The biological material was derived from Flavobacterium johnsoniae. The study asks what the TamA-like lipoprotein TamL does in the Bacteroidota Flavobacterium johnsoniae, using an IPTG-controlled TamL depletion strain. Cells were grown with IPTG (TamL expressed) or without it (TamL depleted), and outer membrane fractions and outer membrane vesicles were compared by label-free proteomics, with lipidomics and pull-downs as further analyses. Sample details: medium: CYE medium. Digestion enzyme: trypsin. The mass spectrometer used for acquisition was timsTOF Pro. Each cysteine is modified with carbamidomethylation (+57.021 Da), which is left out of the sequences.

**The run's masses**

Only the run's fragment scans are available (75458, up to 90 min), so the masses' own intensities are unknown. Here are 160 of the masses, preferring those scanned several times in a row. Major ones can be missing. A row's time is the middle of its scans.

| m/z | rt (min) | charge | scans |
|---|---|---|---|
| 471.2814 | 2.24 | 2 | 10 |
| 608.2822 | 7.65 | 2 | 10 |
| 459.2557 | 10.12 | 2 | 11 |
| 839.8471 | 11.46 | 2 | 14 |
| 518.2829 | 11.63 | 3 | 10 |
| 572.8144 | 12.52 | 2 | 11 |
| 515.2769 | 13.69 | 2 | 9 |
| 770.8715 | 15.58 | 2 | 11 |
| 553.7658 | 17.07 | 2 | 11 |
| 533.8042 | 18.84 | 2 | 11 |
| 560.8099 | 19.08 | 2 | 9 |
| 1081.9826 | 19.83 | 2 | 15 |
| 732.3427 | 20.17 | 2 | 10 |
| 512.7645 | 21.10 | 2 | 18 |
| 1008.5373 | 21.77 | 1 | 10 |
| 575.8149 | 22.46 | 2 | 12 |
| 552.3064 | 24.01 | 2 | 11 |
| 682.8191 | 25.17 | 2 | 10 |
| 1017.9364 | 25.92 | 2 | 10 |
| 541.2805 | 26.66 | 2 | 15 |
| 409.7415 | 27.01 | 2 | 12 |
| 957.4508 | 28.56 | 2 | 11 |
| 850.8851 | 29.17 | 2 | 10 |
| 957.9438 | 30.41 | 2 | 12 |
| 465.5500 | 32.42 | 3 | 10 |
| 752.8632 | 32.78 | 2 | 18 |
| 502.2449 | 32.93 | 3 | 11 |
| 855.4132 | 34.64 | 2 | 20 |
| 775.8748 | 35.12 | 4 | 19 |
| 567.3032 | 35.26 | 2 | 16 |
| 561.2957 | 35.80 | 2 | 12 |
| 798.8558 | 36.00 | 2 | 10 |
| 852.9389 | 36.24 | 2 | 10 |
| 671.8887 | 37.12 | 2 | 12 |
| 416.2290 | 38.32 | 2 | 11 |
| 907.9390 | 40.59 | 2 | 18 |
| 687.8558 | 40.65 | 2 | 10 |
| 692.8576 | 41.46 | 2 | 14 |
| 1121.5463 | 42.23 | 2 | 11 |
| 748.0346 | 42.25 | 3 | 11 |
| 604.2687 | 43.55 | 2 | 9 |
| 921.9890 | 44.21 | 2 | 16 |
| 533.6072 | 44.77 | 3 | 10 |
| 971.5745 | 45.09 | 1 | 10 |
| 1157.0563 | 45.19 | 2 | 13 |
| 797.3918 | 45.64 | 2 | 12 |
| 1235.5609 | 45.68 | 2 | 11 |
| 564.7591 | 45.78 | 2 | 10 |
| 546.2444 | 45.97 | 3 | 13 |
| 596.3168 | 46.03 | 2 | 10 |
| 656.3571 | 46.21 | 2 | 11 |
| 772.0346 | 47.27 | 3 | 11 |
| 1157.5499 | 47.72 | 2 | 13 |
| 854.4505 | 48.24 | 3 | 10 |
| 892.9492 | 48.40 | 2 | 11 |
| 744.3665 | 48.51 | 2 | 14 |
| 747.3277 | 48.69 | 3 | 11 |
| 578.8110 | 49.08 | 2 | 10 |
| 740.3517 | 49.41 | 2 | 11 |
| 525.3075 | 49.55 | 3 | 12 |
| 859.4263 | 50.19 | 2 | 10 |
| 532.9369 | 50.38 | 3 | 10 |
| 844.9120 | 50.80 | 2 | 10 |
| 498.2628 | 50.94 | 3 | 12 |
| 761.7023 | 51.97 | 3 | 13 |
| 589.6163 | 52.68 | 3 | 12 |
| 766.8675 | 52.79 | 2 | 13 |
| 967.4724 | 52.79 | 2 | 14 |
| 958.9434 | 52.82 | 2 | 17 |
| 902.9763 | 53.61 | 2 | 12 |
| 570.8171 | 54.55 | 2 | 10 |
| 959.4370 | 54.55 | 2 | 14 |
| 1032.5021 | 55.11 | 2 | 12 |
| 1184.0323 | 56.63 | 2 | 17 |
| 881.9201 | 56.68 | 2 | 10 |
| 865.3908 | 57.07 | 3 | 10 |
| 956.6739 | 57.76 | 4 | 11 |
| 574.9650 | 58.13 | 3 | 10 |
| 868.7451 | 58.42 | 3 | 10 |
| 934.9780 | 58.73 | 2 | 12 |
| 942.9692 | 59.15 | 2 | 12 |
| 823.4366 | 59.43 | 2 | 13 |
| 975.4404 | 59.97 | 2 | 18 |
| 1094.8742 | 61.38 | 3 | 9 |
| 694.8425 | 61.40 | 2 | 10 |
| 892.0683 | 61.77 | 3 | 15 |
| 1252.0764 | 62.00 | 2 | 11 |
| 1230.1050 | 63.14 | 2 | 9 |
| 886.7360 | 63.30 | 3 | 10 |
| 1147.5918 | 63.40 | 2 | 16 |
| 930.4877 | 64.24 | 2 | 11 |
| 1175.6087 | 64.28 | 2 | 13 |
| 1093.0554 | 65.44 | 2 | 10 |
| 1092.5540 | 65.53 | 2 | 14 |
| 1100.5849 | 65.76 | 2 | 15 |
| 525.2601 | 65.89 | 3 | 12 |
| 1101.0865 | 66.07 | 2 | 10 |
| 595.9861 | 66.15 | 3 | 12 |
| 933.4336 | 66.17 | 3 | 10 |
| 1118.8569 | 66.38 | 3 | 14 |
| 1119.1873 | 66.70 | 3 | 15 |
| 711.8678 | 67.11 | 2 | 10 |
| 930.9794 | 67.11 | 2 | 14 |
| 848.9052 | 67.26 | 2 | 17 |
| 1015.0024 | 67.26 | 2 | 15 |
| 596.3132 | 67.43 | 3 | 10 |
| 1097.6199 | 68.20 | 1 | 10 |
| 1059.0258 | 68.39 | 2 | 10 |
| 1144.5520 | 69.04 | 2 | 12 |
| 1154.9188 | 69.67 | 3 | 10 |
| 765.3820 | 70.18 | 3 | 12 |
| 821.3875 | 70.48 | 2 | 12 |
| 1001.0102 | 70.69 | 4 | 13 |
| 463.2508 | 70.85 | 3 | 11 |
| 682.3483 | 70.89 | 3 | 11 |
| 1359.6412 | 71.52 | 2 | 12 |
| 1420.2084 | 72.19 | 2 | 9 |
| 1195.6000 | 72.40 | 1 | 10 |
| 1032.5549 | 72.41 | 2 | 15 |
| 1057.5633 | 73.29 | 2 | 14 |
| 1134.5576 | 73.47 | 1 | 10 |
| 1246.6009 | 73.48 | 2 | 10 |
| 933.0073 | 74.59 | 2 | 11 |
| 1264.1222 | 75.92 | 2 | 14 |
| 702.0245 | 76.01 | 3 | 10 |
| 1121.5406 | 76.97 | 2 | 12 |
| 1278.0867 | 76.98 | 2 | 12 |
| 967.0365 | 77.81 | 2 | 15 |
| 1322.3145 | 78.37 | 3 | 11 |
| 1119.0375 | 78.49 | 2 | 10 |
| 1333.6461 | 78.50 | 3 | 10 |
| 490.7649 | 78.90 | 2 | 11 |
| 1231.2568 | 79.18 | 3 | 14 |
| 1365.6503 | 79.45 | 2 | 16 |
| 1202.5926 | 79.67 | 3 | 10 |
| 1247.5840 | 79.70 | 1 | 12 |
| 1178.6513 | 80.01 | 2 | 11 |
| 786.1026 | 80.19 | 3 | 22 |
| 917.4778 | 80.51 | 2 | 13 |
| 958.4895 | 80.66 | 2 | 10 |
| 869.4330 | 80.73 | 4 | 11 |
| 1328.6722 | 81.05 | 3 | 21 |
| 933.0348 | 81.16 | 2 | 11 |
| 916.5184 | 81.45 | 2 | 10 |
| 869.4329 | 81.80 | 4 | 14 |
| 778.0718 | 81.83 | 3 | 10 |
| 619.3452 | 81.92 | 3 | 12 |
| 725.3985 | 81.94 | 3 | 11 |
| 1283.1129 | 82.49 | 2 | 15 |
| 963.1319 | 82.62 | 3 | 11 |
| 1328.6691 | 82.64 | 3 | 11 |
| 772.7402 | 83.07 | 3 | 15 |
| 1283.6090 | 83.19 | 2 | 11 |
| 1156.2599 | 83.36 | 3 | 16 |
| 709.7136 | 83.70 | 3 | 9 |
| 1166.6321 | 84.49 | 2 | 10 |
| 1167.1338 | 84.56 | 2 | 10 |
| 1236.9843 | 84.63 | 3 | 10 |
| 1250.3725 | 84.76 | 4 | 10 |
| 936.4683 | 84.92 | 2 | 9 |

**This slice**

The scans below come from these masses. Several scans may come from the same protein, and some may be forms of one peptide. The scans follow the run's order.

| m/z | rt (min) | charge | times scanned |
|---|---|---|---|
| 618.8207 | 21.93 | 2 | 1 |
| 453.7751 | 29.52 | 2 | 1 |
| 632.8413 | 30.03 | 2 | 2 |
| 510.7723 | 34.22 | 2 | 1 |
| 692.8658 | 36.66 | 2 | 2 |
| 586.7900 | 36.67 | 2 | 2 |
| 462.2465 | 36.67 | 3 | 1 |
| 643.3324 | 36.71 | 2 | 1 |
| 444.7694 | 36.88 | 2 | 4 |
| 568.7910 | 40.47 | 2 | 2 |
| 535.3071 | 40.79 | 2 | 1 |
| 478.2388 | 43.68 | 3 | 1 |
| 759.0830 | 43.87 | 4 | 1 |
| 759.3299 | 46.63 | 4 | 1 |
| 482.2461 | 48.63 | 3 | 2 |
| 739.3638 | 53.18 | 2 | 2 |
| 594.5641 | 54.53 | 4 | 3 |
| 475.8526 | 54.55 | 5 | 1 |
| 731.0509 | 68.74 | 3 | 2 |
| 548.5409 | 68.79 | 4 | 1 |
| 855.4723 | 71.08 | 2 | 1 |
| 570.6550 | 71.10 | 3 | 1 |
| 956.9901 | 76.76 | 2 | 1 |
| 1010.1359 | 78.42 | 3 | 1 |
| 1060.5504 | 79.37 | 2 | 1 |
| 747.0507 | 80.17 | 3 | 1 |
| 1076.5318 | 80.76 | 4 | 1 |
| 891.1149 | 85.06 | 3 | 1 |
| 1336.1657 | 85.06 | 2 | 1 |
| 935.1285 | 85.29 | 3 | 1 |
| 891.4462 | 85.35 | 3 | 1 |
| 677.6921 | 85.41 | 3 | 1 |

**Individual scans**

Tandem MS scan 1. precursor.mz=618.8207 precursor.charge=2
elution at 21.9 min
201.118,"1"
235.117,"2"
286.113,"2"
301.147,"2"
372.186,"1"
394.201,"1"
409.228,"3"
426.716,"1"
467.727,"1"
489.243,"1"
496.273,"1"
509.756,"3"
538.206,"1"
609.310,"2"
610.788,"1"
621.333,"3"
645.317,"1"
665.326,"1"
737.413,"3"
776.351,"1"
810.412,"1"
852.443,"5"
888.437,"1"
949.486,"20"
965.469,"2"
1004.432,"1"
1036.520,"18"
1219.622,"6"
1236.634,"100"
Proposed sequence: SLSPDKAEHPR
Confidence in the match: 99%
Source protein: cysteine desulfurase (Fjoh_4655, A5FAW9)
Fragment assignments: 409.228 y3, 426.716 y7(2+), 509.756 y9-H2O(2+), 609.310 y5, 737.413 y6, 810.412 b8-H2O, 852.443 y7, 949.486 y8, 965.469 b9, 1036.520 y9, 1236.634 parent

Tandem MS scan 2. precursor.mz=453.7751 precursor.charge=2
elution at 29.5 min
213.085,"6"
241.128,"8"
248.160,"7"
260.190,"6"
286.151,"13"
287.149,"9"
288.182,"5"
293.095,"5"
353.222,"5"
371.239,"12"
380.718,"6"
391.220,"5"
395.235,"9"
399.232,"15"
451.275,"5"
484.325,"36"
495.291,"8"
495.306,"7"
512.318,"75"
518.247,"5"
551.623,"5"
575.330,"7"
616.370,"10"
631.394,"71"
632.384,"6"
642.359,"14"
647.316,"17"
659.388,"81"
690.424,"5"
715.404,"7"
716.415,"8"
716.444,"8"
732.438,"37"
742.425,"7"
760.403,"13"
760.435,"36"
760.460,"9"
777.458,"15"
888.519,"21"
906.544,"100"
Proposed sequence: RELLFTK
Confidence in the match: 95%
Source protein: Glutamine synthetase, catalytic region (Fjoh_2345, A5FHE2)
Fragment assignments: 248.160 y2, 286.151 b2, 371.239 a3, 380.718 b6(2+), 399.232 b3, 484.325 a4, 495.291 b4-NH3, 512.318 b4, 631.394 a5, 642.359 b5-NH3, 659.388 b5, 732.438 a6, 742.425 b6-H2O, 760.435 b6, 906.544 parent

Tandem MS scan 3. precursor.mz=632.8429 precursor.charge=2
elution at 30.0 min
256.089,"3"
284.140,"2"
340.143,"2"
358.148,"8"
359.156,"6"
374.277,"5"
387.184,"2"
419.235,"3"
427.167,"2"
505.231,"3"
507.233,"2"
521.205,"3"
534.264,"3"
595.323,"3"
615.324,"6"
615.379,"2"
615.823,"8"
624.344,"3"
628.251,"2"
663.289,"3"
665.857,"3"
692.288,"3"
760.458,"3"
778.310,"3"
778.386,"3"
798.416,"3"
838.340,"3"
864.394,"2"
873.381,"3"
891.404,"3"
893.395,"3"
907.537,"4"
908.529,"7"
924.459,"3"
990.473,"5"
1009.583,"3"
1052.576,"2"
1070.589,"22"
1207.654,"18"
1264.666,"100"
Proposed sequence: GHYFDASLVKK
Confidence in the match: 90%
Source protein: cysteine desulfurase (Fjoh_4655, A5FAW9)
Fragment assignments: 340.143 b3-H2O, 358.148 b3, 374.277 y3, 595.323 y10-H2O(2+), 760.458 y7, 778.310 b7, 873.381 b8-H2O, 891.404 b8, 907.537 y8, 990.473 b9, 1052.576 y9-H2O, 1070.589 y9, 1207.654 y10, 1264.666 parent

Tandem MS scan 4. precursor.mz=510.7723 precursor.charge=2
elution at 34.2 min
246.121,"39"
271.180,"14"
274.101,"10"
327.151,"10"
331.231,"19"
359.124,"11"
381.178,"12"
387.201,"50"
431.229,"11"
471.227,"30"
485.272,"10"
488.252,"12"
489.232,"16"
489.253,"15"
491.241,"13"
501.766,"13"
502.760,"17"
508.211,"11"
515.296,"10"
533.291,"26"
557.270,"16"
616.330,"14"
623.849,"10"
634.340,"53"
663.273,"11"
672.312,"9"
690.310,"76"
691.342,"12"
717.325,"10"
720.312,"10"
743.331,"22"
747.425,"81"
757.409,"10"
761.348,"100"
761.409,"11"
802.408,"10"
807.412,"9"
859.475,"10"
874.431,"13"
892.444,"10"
Proposed sequence: unassigned

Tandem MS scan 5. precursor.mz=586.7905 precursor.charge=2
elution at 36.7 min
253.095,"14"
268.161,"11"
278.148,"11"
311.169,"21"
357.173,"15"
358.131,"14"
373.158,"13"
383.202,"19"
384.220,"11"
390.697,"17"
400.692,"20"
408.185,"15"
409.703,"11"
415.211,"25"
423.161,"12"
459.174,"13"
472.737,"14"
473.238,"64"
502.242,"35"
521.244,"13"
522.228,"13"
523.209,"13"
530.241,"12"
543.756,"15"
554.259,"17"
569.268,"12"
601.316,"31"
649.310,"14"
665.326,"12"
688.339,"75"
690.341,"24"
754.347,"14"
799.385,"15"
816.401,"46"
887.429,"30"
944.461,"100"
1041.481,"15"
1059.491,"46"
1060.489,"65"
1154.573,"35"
Proposed sequence: IDGAQSVSHMK
Confidence in the match: 99%
Source protein: cysteine desulfurase (Fjoh_4655, A5FAW9)
Fragment assignments: 357.173 b4, 415.211 y3, 472.737 y9(2+), 502.242 y4, 521.244 y10-H2O(2+), 530.241 y10(2+), 554.259 b6-H2O, 601.316 y5, 688.339 y6, 799.385 y7-NH3, 816.401 y7, 887.429 y8, 944.461 y9, 1041.481 y10-H2O, 1059.491 y10

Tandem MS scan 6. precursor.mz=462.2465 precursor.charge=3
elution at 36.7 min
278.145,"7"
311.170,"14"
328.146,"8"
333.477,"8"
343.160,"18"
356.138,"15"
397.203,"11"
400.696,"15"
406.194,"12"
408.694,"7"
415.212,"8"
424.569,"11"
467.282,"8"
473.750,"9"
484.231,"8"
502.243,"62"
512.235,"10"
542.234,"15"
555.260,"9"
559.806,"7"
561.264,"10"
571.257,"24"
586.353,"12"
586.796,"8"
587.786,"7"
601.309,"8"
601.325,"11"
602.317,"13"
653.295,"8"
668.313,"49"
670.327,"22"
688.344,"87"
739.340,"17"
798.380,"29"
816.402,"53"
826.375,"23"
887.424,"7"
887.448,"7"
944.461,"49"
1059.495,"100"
Against scan 5, this peptide measures about 212.15 Da heavier. Shared peaks include that scan's y3, y4, y5, y6, y7, y8, y9 and y10.
Proposed sequence: VLIDGAQSVSHMK
Confidence in the match: 99%
Source protein: cysteine desulfurase (Fjoh_4655, A5FAW9)
Fragment assignments: 356.138 int SHM, 397.203 y3-H2O, 415.212 y3, 484.231 y4-H2O, 502.243 y4, 586.796 y11(2+), 601.309 y5, 670.327 y6-H2O, 688.344 y6, 798.380 y7-H2O, 816.402 y7, 887.448 y8, 944.461 y9, 1059.495 y10

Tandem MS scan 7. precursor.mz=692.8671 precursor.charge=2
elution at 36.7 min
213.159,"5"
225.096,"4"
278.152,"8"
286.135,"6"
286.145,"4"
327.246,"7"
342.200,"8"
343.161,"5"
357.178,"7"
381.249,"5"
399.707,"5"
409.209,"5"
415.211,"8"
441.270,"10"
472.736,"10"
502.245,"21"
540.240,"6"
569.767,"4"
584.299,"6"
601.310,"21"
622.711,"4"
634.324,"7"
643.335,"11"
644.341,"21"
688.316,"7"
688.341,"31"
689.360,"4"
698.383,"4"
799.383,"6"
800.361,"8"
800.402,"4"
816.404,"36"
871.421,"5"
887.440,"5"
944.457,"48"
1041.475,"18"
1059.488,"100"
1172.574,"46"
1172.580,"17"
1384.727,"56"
The same neutral mass as scan 6, at another charge and at about the same time. The peaks in common include that scan's y3, y4, y5, y6, y7, y8, y9 and y10.
Proposed sequence: VLIDGAQSVSHMK
Confidence in the match: 99%
Source protein: cysteine desulfurase (Fjoh_4655, A5FAW9)
Fragment assignments: 213.159 b2, 225.096 int SH, 278.152 y2, 342.200 int LID, 357.178 int IDGA, 399.707 y7-H2O(2+), 415.211 y3, 441.270 b4, 472.736 y9(2+), 502.245 y4, 601.310 y5, 634.324 y12-H2O(2+), 643.335 y12(2+), 688.341 y6, 799.383 y7-NH3, 816.404 y7, 887.440 y8, 944.457 y9, 1041.475 y10-H2O, 1059.488 y10, 1172.574 y11, 1384.727 parent

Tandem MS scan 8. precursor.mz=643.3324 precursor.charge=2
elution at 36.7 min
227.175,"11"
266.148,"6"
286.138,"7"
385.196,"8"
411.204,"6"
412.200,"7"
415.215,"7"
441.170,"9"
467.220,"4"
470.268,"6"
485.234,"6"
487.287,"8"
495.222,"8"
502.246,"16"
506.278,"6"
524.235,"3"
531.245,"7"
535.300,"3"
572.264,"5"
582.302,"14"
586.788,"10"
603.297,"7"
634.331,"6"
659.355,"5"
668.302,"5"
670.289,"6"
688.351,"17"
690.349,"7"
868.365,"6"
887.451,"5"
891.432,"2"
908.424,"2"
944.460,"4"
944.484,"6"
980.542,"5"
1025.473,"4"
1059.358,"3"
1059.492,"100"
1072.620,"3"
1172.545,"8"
Against scan 6, the neutral mass is about 99.07 Da lighter. The peaks in common include scan 6's y3, y4, y6, y8, y9, y10 and y11(2+).
Proposed sequence: LIDGAQSVSHMK
Confidence in the match: 99%
Source protein: cysteine desulfurase (Fjoh_4655, A5FAW9)
Fragment assignments: 227.175 b2, 415.215 y3, 470.268 b5, 502.246 y4, 586.788 y11(2+), 634.331 parent-H2O(2+), 688.351 y6, 887.451 y8, 944.460 y9, 1059.492 y10

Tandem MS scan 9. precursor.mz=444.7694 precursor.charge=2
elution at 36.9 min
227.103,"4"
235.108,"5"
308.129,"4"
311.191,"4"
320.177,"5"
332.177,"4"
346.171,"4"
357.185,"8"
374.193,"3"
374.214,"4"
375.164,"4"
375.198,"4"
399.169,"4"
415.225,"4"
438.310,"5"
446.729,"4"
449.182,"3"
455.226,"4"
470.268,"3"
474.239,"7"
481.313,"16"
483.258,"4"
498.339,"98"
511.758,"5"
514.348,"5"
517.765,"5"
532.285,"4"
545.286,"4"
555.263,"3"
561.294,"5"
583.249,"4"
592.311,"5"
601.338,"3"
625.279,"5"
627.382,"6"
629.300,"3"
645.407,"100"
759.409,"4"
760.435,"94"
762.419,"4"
Proposed sequence: KDFPILR
Confidence in the match: 99%
Source protein: cysteine desulfurase (Fjoh_4655, A5FAW9)
Fragment assignments: 227.103 b2-NH3, 481.313 y4-NH3, 498.339 y4, 601.338 b5, 645.407 y5, 760.435 y6

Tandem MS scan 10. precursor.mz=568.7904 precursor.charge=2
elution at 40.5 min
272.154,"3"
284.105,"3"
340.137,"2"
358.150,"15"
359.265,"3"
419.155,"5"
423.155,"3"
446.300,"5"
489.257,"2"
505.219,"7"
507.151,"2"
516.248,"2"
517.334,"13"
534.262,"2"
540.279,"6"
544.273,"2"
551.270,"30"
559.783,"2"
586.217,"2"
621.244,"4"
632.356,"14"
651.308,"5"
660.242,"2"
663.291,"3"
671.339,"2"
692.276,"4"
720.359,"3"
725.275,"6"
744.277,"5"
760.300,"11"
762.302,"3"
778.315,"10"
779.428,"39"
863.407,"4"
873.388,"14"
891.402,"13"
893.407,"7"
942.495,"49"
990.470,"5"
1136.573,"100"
Against scan 3, the neutral mass is about 128.11 Da lighter. The peaks in common include scan 3's b3, b7, b8 and b9. Shifted by that mass: scan 3's y7 to 632.356 (y6 here), y8 to 779.428 (y7 here), y9 to 942.495 (y8 here).
Proposed sequence: GHYFDASLVK
Confidence in the match: 99%
Source protein: cysteine desulfurase (Fjoh_4655, A5FAW9)
Fragment assignments: 340.137 b3-H2O, 358.150 b3, 359.265 y3, 446.300 y4, 505.219 b4, 517.334 y5, 540.279 y9(2+), 559.783 parent-H2O(2+), 632.356 y6, 760.300 b7-H2O, 778.315 b7, 779.428 y7, 863.407 a8, 873.388 b8-H2O, 891.402 b8, 942.495 y8, 990.470 b9, 1136.573 parent

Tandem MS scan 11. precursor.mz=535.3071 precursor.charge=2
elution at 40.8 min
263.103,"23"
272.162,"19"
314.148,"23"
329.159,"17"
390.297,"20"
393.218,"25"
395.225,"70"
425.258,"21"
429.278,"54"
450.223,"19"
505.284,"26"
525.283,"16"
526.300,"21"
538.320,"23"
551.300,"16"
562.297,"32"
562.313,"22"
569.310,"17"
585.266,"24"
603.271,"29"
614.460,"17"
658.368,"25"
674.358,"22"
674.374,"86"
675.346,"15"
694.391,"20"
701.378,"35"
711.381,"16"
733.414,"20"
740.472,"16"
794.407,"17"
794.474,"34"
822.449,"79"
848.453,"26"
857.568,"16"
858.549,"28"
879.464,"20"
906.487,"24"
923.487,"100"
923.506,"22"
Compared with scan 2, this peptide measures about 163.06 Da heavier. Shifted by that mass: scan 2's b3 to 562.297 (b4 here), b5 to 822.449 (b6 here), b6 to 923.506 (b7 here).
Proposed sequence: YRELLFTK
Confidence in the match: 90%
Source protein: Glutamine synthetase, catalytic region (Fjoh_2345, A5FHE2)
Fragment assignments: 395.225 y3, 526.300 parent-H2O(2+), 562.297 b4, 658.368 b5-NH3, 733.414 y6-NH3, 822.449 b6, 906.487 b7-NH3, 923.506 b7

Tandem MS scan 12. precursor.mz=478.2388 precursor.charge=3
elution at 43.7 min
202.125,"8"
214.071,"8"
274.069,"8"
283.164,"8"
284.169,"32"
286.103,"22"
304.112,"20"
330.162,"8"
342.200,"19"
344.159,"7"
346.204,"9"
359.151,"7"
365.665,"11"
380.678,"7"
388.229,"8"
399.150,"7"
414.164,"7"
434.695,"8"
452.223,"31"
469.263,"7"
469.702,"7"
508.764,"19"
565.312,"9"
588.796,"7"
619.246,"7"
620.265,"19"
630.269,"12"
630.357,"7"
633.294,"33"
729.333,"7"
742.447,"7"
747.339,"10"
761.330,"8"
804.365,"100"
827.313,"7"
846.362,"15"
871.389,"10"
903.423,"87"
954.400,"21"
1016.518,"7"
Proposed sequence: STDIIVGNSFDHK
Confidence in the match: 50%
Other contenders: STDLIVGNSFDHK 50%
The I/L forms fit the peaks equally well.
Source protein: cysteine desulfurase (Fjoh_4655, A5FAW9)
Fragment assignments for the first candidate: 284.169 y2, 286.103 b3-H2O, 304.112 b3, 342.200 int DII, 365.665 y6-NH3(2+), 452.223 y8(2+), 508.764 y9(2+), 565.312 y10(2+), 633.294 y5, 729.333 y6-H2O, 747.339 y6, 804.365 y7, 903.423 y8, 1016.518 y9

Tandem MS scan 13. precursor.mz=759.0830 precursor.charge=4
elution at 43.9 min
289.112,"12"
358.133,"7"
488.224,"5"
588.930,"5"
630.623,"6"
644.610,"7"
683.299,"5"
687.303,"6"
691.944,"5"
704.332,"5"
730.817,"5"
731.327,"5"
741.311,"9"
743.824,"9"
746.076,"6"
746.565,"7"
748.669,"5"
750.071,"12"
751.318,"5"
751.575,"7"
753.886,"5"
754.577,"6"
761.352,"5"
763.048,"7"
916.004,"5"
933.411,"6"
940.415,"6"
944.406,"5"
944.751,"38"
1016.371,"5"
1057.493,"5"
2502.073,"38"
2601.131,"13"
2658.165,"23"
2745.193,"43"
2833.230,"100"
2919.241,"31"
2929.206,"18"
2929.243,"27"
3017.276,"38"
Proposed sequence: NSSSGVEENHDLNMNNPHNGFYDSNLK
Confidence in the match: 90%
Source protein: cysteine desulfurase (Fjoh_4655, A5FAW9)
Fragment assignments: 289.112 b3, 358.133 b4-H2O, 588.930 y15(3+), 748.669 y19(3+), 754.577 parent-H2O(4+), 944.751 y25(3+), 1057.493 y9, 2502.073 y21, 2601.131 y22, 2658.165 y23, 2745.193 y24, 2919.241 y26

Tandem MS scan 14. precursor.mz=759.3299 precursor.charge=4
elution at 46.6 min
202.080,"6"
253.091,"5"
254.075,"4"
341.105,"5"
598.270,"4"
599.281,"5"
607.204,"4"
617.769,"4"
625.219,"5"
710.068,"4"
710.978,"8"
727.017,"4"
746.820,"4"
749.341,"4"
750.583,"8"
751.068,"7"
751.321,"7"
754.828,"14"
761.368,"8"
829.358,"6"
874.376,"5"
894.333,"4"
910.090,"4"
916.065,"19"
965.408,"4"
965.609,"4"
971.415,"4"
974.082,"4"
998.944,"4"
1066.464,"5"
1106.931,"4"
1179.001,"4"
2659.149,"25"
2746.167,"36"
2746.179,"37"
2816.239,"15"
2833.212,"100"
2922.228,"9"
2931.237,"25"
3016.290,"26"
Proposed sequence: not identified

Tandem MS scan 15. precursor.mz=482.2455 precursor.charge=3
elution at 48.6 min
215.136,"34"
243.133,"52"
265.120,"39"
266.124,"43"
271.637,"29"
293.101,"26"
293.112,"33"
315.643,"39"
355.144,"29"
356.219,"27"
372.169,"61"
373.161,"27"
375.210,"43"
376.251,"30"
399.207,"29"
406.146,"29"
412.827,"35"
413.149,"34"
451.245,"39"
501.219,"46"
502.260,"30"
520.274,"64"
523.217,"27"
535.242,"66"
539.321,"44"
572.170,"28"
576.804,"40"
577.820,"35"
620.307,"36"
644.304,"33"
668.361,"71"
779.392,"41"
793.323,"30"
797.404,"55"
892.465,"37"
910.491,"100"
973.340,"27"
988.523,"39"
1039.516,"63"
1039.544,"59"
Proposed sequence: YEIELEEYTKK
Confidence in the match: 99%
Source protein: Glutamine synthetase, catalytic region (Fjoh_2345, A5FHE2)
Fragment assignments: 243.133 int EI, 265.120 a2, 293.112 b2, 356.219 int IEL, 376.251 y3, 399.207 y6(2+), 501.219 int ELEE, 520.274 y8(2+), 535.242 b4, 539.321 y4, 576.804 y9(2+), 668.361 y5, 779.392 y6-H2O, 797.404 y6, 892.465 y7-H2O, 910.491 y7, 1039.544 y8

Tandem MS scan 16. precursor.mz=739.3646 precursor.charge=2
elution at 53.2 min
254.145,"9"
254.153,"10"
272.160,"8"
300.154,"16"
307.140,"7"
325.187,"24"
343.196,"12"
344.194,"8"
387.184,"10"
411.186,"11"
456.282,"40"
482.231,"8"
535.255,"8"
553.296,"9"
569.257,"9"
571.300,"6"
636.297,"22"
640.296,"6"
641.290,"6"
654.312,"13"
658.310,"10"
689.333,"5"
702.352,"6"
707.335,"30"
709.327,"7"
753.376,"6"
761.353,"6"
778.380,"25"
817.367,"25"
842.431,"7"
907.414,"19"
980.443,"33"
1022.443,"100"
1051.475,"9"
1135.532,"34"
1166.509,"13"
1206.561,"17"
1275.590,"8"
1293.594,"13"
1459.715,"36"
Proposed sequence: ALSAIDEAATEVCK
Confidence in the match: 99%
Source protein: Glutamine synthetase, catalytic region (Fjoh_2345, A5FHE2)
Fragment assignments: 254.153 b3-H2O, 272.160 b3, 300.154 int AID, 307.140 y2, 325.187 b4-H2O, 343.196 b4, 387.184 int SAID, 456.282 b5, 535.255 y4, 553.296 b6-H2O, 571.300 b6, 636.297 y5, 689.333 y6-H2O, 707.335 y6, 753.376 b8-H2O, 761.353 y7-NH3, 778.380 y7, 842.431 b9, 907.414 y8, 1022.443 y9, 1135.532 y10, 1206.561 y11, 1275.590 y12-H2O, 1293.594 y12

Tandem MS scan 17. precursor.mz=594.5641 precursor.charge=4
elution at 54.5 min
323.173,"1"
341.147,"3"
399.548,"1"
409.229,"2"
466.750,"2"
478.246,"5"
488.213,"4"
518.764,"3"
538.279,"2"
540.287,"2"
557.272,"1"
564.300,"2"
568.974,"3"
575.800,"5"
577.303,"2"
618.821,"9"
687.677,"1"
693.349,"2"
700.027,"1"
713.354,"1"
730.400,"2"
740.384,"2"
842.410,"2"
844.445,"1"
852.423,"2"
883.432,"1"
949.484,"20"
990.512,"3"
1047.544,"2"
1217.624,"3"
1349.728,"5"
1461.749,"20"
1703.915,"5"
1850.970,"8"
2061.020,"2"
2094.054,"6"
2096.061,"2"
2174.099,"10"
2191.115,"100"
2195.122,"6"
Relative to scan 1, the neutral mass is about 1138.60 Da heavier. Recurring here: that scan's y3, y7 and y8.
Proposed sequence: ALPNEFPKEISLSPDKAEHPR
Confidence in the match: 99%
Source protein: cysteine desulfurase (Fjoh_4655, A5FAW9)
Fragment assignments: 341.147 int PNE, 409.229 y3, 488.213 int PNEF, 518.764 y9(2+), 538.279 y4, 618.821 y11(2+), 852.423 y7, 949.484 y8, 990.512 y17(2+), 1047.544 y18(2+), 1349.728 y12, 1461.749 y13-NH3, 1703.915 y15, 1850.970 y16, 2094.054 y18, 2174.099 y19-NH3, 2191.115 y19

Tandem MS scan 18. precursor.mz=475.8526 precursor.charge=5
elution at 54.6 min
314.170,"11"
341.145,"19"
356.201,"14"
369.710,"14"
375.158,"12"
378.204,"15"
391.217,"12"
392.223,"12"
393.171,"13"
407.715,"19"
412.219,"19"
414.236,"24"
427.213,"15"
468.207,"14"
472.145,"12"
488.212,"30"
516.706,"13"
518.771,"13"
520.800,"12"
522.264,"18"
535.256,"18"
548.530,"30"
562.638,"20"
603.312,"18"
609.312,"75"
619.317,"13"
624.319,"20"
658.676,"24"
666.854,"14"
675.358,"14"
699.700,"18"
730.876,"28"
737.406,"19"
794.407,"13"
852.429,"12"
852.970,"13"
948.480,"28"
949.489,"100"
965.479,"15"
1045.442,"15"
The same neutral mass as scan 17, in a different charge state and at about the same time. Recurring here: that scan's y7, y8 and y9(2+).
Proposed sequence: ALPNEFPKEISLSPDKAEHPR
Confidence in the match: 90%
Source protein: cysteine desulfurase (Fjoh_4655, A5FAW9)
Fragment assignments: 341.145 int PNE, 412.219 int PDKA, 488.212 int PNEF, 518.771 y9(2+), 609.312 y5, 666.854 y12-NH3(2+), 675.358 y12(2+), 730.876 y13-H2O(2+), 737.406 y6, 852.429 y7, 949.489 y8

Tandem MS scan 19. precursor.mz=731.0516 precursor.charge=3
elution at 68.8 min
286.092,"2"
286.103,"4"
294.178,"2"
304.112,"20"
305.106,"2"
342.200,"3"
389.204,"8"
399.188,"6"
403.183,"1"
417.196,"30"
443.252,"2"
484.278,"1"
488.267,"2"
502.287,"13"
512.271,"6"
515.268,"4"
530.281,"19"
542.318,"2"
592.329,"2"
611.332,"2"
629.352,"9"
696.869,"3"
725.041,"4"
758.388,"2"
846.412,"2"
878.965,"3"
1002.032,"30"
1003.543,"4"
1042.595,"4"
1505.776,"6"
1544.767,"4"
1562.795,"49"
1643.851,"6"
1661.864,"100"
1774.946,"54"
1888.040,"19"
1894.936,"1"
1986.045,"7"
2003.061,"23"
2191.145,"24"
Proposed sequence: STDLIVGNSFDHKEIQLFK
Confidence in the match: 90%
Source protein: cysteine desulfurase (Fjoh_4655, A5FAW9)
Fragment assignments: 286.103 b3-H2O, 294.178 y2, 304.112 b3, 342.200 int DLI, 389.204 a4, 399.188 b4-H2O, 417.196 b4, 443.252 int TDLI, 484.278 int EIQL, 502.287 a5, 512.271 b5-H2O, 530.281 b5, 611.332 b6-H2O, 629.352 b6, 725.041 parent-H2O(3+), 878.965 y15-H2O(2+), 1002.032 y17(2+), 1042.595 y8, 1505.776 y12, 1544.767 y13-H2O, 1562.795 y13, 1643.851 y14-H2O, 1661.864 y14, 1774.946 y15, 1888.040 y16, 1986.045 y17-NH3, 2003.061 y17, 2191.145 parent

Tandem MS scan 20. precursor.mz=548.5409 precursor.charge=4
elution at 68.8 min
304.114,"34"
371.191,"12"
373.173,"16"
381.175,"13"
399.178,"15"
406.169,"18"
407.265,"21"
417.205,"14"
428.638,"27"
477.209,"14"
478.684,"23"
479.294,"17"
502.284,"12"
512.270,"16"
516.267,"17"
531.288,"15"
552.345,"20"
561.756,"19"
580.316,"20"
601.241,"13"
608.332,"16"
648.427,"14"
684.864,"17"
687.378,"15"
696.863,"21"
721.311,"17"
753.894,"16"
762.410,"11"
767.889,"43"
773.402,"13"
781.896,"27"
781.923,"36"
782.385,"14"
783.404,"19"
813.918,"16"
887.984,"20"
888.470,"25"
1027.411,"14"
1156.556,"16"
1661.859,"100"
The same neutral mass as scan 19, in a different charge state and at about the same time. The peaks in common include that scan's b3, b4 and y14.
Proposed sequence: STDLIVGNSFDHKEIQLFK
Confidence in the match: 90%
Source protein: cysteine desulfurase (Fjoh_4655, A5FAW9)
Fragment assignments: 304.114 b3, 371.191 int EIQ, 406.169 int GNSF, 407.265 y3, 417.205 b4, 512.270 b5-H2O, 687.378 y11-H2O(2+), 773.402 y13-NH3(2+), 781.896 y13(2+), 783.404 b8-NH3, 887.984 y15(2+), 1661.859 y14

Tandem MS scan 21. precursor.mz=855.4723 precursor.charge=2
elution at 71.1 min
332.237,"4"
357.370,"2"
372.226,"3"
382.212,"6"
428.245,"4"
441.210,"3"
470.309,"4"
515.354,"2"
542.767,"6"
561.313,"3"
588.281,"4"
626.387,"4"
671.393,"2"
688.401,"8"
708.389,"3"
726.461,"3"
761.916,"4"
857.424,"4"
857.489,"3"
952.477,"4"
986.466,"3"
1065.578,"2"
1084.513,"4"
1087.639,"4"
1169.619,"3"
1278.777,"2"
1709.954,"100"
Proposed sequence: GLKEIFGKEFETIAK
Confidence in the match: 90%
Source protein: Glutamine synthetase, catalytic region (Fjoh_2345, A5FHE2)
Fragment assignments: 428.245 b4, 688.401 b6, 708.389 y6, 761.916 y13-NH3(2+), 1169.619 y10, 1709.954 parent

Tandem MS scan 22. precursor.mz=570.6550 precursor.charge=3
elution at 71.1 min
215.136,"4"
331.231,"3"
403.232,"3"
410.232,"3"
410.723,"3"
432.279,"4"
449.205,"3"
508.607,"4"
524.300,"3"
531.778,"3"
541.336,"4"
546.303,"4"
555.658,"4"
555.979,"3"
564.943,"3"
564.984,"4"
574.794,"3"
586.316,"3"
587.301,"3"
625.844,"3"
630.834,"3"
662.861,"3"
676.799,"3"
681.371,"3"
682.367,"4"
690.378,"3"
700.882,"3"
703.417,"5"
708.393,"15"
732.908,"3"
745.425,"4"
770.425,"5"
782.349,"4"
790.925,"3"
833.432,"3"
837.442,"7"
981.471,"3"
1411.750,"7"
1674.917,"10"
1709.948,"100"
Proposed sequence: GLKEIFGKEFETIAK
Confidence in the match: 99%
Source protein: Glutamine synthetase, catalytic region (Fjoh_2345, A5FHE2)
Fragment assignments: 331.231 y3, 432.279 y4, 541.336 b5, 564.984 parent-NH3(3+), 630.834 b11-H2O(2+), 690.378 y6-H2O, 708.393 y6, 745.425 b7, 770.425 y13(2+), 837.442 y7, 1411.750 y12, 1709.948 parent

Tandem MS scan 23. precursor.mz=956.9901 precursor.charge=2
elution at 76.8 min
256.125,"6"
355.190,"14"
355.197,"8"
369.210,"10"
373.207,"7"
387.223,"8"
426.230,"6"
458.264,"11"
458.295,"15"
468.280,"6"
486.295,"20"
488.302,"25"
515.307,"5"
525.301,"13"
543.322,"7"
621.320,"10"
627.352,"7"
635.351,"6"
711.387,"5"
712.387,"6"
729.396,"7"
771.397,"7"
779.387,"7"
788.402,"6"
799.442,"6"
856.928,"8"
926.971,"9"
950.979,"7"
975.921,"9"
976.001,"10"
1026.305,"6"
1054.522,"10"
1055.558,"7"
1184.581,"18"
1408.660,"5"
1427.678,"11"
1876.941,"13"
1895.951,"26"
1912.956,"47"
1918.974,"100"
Proposed sequence: VTATLGWEQEYFLIDK
Confidence in the match: 90%
Source protein: Glutamine synthetase, catalytic region (Fjoh_2345, A5FHE2)
Fragment assignments: 355.197 b4-H2O, 373.207 b4, 387.223 int TATL, 458.295 a5, 468.280 b5-H2O, 486.295 b5, 488.302 y4, 525.301 b6-H2O, 543.322 b6, 711.387 b7-H2O, 729.396 b7, 856.928 y14(2+), 1055.558 y8, 1184.581 y9, 1408.660 b12-NH3, 1427.678 y11, 1912.956 parent

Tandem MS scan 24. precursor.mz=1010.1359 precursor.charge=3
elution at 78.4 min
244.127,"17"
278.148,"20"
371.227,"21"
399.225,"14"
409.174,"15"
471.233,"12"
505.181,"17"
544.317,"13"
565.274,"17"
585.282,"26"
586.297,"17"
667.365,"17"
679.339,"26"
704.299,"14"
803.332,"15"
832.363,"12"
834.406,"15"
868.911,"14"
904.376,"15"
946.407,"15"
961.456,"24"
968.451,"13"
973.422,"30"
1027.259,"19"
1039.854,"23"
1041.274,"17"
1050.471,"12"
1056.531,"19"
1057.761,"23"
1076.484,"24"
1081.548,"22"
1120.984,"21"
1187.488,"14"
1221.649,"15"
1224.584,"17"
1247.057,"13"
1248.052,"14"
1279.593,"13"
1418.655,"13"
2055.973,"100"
Proposed sequence: EDLLNEMQPYQSGGNMIQDVTFEEIK
Confidence in the match: 60%
Other contenders: other 40%
Source protein: cysteine desulfurase (Fjoh_4655, A5FAW9), if the peptide is right
Fragment assignments: 371.227 y3-H2O, 585.282 b5, 834.406 y15(2+), 973.422 b8, 1221.649 y10, 1279.593 y22(2+), 2055.973 y18

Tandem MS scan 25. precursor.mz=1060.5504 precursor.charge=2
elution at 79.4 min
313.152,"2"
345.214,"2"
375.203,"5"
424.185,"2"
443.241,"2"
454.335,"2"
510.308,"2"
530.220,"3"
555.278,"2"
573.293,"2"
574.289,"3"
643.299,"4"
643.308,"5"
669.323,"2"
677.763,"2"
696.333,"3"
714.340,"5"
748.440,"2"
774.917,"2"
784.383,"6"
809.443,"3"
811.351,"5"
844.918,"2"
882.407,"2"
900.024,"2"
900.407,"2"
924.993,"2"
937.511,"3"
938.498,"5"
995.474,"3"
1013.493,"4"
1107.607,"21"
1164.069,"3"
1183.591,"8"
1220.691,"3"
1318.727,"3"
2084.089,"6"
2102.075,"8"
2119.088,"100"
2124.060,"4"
Proposed sequence: EAGTGNIADAIGLGAAIDYVTK
Confidence in the match: 90%
Source protein: cysteine desulfurase (Fjoh_4655, A5FAW9)
Fragment assignments: 530.220 b6, 643.308 b7, 696.333 b8-H2O, 714.340 b8, 809.443 y7, 811.351 b9-H2O, 882.407 b10-H2O, 900.407 b10, 937.511 y9, 995.474 b11-H2O, 1013.493 b11, 1107.607 y11, 1183.591 b13, 1220.691 y12

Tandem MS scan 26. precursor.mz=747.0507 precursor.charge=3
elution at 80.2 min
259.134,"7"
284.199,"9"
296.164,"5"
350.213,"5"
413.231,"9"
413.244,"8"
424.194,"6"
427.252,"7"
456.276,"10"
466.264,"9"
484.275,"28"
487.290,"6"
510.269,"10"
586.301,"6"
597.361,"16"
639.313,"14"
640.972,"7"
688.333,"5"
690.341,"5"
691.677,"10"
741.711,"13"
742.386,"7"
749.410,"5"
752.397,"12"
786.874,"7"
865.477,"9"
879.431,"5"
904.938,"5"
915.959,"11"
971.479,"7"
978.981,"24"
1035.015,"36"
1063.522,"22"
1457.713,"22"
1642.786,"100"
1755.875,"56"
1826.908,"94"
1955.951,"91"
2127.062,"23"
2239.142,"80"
Proposed sequence: LGIEAIGQYEHYLLEYATR
Confidence in the match: 99%
Source protein: cysteine desulfurase (Fjoh_4655, A5FAW9)
Fragment assignments: 284.199 b3, 413.244 b4, 427.252 int IEAI, 466.264 b5-H2O, 484.275 b5, 510.269 y4, 597.361 b6, 639.313 y5, 752.397 y6, 865.477 y7, 904.938 y15-H2O(2+), 1035.015 y17(2+), 1063.522 y18(2+), 1457.713 y11, 1642.786 y13, 1755.875 y14, 1826.908 y15, 1955.951 y16, 2239.142 parent

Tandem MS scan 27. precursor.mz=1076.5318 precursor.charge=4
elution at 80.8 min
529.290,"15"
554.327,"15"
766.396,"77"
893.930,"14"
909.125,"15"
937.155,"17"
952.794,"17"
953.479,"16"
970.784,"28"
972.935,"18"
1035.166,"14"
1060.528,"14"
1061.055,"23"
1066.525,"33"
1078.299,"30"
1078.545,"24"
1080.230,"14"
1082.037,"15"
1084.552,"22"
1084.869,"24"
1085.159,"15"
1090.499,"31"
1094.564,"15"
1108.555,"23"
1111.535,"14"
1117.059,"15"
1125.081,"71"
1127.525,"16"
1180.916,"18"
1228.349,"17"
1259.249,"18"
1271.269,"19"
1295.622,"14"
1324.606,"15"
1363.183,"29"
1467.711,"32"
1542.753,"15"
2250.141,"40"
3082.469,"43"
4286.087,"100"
Proposed sequence: LFGPTGIGALYGKEDLLNEMQPYQSGGNMIQDVTFEEIK
Confidence in the match: 60%
Other contenders: other 40%
Source protein: cysteine desulfurase (Fjoh_4655, A5FAW9), if the peptide is right
Fragment assignments: 766.396 y6, 1060.528 b20(2+), 1108.555 y9, 1467.711 b28-NH3(2+), 3082.469 b29

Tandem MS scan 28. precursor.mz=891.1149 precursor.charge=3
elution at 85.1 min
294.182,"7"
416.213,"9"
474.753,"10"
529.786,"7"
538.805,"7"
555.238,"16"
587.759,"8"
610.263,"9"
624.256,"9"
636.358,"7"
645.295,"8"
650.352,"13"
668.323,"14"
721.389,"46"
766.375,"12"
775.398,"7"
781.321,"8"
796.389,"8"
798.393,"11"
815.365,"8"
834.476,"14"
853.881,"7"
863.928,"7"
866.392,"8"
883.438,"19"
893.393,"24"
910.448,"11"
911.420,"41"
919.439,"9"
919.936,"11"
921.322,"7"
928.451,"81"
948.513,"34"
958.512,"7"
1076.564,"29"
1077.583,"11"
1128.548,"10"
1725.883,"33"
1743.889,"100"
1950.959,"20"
Proposed sequence: STNINNNGLPNIDDLQNLANELFK
Confidence in the match: 90%
Source protein: cysteine desulfurase (Fjoh_4655, A5FAW9)
Fragment assignments: 294.182 y2, 416.213 b4, 474.753 y8(2+), 529.786 y9-H2O(2+), 555.238 int PNIDD, 650.352 y5, 668.323 int PNIDDL, 721.389 y6, 815.365 b8, 834.476 y7, 863.928 y15-NH3(2+), 910.448 b9-H2O, 911.420 b9-NH3, 928.451 b9, 948.513 y8, 1076.564 y9, 1725.883 y15-H2O, 1743.889 y15, 1950.959 b18

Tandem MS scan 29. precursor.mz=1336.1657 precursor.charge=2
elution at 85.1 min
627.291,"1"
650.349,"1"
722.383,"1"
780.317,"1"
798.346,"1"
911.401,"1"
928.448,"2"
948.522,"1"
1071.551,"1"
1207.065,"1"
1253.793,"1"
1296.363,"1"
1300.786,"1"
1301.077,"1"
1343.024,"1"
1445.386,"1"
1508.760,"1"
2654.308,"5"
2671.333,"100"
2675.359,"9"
Same neutral mass as scan 28, at another charge and at about the same time. The peaks in common include that scan's b9, y5 and y8.
Proposed sequence: STNINNNGLPNIDDLQNLANELFK
Confidence in the match: 60%
Other contenders: other 40%
Source protein: cysteine desulfurase (Fjoh_4655, A5FAW9), if the peptide is right
Fragment assignments: 650.349 y5, 798.346 b8-NH3, 928.448 b9, 948.522 y8, 1071.551 y19(2+), 2671.333 parent

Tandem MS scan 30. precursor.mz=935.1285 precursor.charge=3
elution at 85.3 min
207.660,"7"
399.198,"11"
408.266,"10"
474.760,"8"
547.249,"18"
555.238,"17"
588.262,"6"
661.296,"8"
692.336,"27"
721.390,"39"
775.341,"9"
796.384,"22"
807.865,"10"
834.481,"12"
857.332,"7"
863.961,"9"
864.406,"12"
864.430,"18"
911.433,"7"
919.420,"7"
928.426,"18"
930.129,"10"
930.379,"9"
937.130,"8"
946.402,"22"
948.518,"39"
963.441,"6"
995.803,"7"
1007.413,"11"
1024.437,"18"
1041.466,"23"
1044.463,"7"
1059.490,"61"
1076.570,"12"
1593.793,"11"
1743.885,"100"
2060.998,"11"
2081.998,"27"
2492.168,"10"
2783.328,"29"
Proposed sequence: MSTNINNNGLPNIDDLQNLANELFK as its M+1 isotope
Confidence in the match: 90%
Source protein: cysteine desulfurase (Fjoh_4655, A5FAW9)
Fragment assignments: 399.198 int NNGL, 474.760 y8(2+), 547.249 b5, 555.238 int PNIDD, 661.296 b6, 721.390 y6, 775.341 b7, 834.481 y7, 946.402 b9, 948.518 y8, 1041.466 b10-H2O, 1059.490 b10, 1076.570 y9, 1743.885 y15, 2081.998 b19, 2492.168 b23-NH3

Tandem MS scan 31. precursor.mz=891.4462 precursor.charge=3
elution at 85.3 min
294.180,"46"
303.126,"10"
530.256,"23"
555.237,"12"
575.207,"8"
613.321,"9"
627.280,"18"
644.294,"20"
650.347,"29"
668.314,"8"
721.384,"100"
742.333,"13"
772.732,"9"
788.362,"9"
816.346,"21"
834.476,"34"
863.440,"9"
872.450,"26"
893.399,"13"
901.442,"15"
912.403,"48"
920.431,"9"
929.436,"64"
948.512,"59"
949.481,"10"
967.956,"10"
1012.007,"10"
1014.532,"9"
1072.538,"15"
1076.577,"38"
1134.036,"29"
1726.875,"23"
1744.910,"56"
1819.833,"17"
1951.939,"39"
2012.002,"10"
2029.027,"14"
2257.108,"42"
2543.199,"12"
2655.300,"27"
Relative to scan 28, this peptide measures about 0.99 Da heavier. Shared peaks include that scan's y2, y5, y6, y7, y8 and y9. Moved by the same mass: scan 28's b8 to 816.346, b9 to 929.436, b18 to 1951.939.
Proposed sequence: STNINNN(deam)GLPNIDDLQNLANELFK
Confidence in the match: 90%
Source protein: cysteine desulfurase (Fjoh_4655, A5FAW9)
Fragment assignments: 294.180 y2, 303.126 b3, 530.256 b5, 555.237 int PNIDD, 627.280 b6-NH3, 644.294 b6, 650.347 y5, 721.384 y6, 816.346 b8, 834.476 y7, 863.440 y15-H2O(2+), 872.450 y15(2+), 901.442 a9, 912.403 b9-NH3, 929.436 b9, 948.512 y8, 1076.577 y9, 1726.875 y15-NH3, 1951.939 b18, 2012.002 y18-NH3, 2029.027 y18, 2257.108 y20

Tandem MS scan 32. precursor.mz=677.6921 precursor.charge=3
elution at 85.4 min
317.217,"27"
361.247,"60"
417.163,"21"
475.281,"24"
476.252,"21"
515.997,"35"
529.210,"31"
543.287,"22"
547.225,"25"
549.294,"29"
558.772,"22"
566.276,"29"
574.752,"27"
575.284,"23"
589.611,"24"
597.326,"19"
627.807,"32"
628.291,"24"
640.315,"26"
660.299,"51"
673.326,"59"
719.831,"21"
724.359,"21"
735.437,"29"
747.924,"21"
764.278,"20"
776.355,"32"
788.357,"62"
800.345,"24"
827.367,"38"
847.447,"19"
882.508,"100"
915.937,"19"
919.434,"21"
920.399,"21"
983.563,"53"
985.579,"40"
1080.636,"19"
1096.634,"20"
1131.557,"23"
Proposed sequence: TPM(ox)SNLQFLTFFINTIK
Confidence in the match: 99%
Source protein: Glutamine synthetase, catalytic region (Fjoh_2345, A5FHE2)
Fragment assignments: 361.247 y3, 475.281 y4, 476.252 int FINT, 529.210 b5-H2O, 547.225 b5, 660.299 b6, 724.359 b7-CH4SO, 735.437 y6, 788.357 b7, 882.508 y7, 983.563 y8, 1096.634 y9, 1131.557 b10-H2O

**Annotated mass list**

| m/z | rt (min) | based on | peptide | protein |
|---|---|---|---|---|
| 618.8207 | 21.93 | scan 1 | SLSPDKAEHPR | cysteine desulfurase (A5FAW9) |
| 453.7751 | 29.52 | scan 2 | RELLFTK | Glutamine synthetase, catalytic region (A5FHE2) |
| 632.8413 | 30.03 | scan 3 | GHYFDASLVKK | cysteine desulfurase (A5FAW9) |
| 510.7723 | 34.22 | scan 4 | unknown | - |
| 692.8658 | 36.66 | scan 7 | VLIDGAQSVSHMK | cysteine desulfurase (A5FAW9) |
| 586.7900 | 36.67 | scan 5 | IDGAQSVSHMK | cysteine desulfurase (A5FAW9) |
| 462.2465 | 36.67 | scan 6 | VLIDGAQSVSHMK | cysteine desulfurase (A5FAW9) |
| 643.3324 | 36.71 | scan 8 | LIDGAQSVSHMK | cysteine desulfurase (A5FAW9) |
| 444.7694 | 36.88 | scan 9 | KDFPILR | cysteine desulfurase (A5FAW9) |
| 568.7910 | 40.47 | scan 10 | GHYFDASLVK | cysteine desulfurase (A5FAW9) |
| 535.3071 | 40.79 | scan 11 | YRELLFTK | Glutamine synthetase, catalytic region (A5FHE2) |
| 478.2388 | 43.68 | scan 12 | STDIIVGNSFDHK (I or L uncertain) | cysteine desulfurase (A5FAW9) |
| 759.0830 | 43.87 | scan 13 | NSSSGVEENHDLNMNNPHNGFYDSNLK | cysteine desulfurase (A5FAW9) |
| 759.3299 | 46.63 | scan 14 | unknown | - |
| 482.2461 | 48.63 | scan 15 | YEIELEEYTKK | Glutamine synthetase, catalytic region (A5FHE2) |
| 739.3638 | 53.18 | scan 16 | ALSAIDEAATEVCK | Glutamine synthetase, catalytic region (A5FHE2) |
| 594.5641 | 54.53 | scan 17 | ALPNEFPKEISLSPDKAEHPR | cysteine desulfurase (A5FAW9) |
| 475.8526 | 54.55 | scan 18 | ALPNEFPKEISLSPDKAEHPR | cysteine desulfurase (A5FAW9) |
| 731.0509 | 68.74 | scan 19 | STDLIVGNSFDHKEIQLFK | cysteine desulfurase (A5FAW9) |
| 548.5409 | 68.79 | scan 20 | STDLIVGNSFDHKEIQLFK | cysteine desulfurase (A5FAW9) |
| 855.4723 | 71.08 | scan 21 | GLKEIFGKEFETIAK | Glutamine synthetase, catalytic region (A5FHE2) |
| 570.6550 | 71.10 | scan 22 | GLKEIFGKEFETIAK | Glutamine synthetase, catalytic region (A5FHE2) |
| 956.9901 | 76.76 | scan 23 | VTATLGWEQEYFLIDK | Glutamine synthetase, catalytic region (A5FHE2) |
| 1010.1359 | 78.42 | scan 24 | EDLLNEMQPYQSGGNMIQDVTFEEIK (uncertain) | cysteine desulfurase (A5FAW9), if the peptide is right |
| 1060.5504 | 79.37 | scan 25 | EAGTGNIADAIGLGAAIDYVTK | cysteine desulfurase (A5FAW9) |
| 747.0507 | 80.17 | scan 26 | LGIEAIGQYEHYLLEYATR | cysteine desulfurase (A5FAW9) |
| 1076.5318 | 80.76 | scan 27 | LFGPTGIGALYGKEDLLNEMQPYQSGGNMIQDVTFEEIK (uncertain) | cysteine desulfurase (A5FAW9), if the peptide is right |
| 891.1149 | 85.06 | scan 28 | STNINNNGLPNIDDLQNLANELFK | cysteine desulfurase (A5FAW9) |
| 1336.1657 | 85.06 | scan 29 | STNINNNGLPNIDDLQNLANELFK (uncertain) | cysteine desulfurase (A5FAW9), if the peptide is right |
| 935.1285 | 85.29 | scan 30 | MSTNINNNGLPNIDDLQNLANELFK as its M+1 isotope | cysteine desulfurase (A5FAW9) |
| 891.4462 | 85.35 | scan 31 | STNINNN(deam)GLPNIDDLQNLANELFK | cysteine desulfurase (A5FAW9) |
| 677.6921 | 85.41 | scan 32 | TPM(ox)SNLQFLTFFINTIK | Glutamine synthetase, catalytic region (A5FHE2) |

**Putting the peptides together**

- Scans 1, 3, 5, 6, 7, 8, 9, 10, 12, 13, 17, 18, 19, 20, 25, 26, 28, 30 and 31: 15 peptides of cysteine desulfurase (Fjoh_4655, A5FAW9). These scans cover residues 1-46, 115-141, 219-254, 435-447 and 512-552 of its 644 residues. Scans 24, 27 and 29 may belong here too.
- Scans 2, 11, 15, 16, 21, 22, 23 and 32: 7 peptides of Glutamine synthetase, catalytic region (Fjoh_2345, A5FHE2). These scans cover residues 186-199, 208-223, 361-377, 590-600, 633-647 and 722-729 of its 729 residues.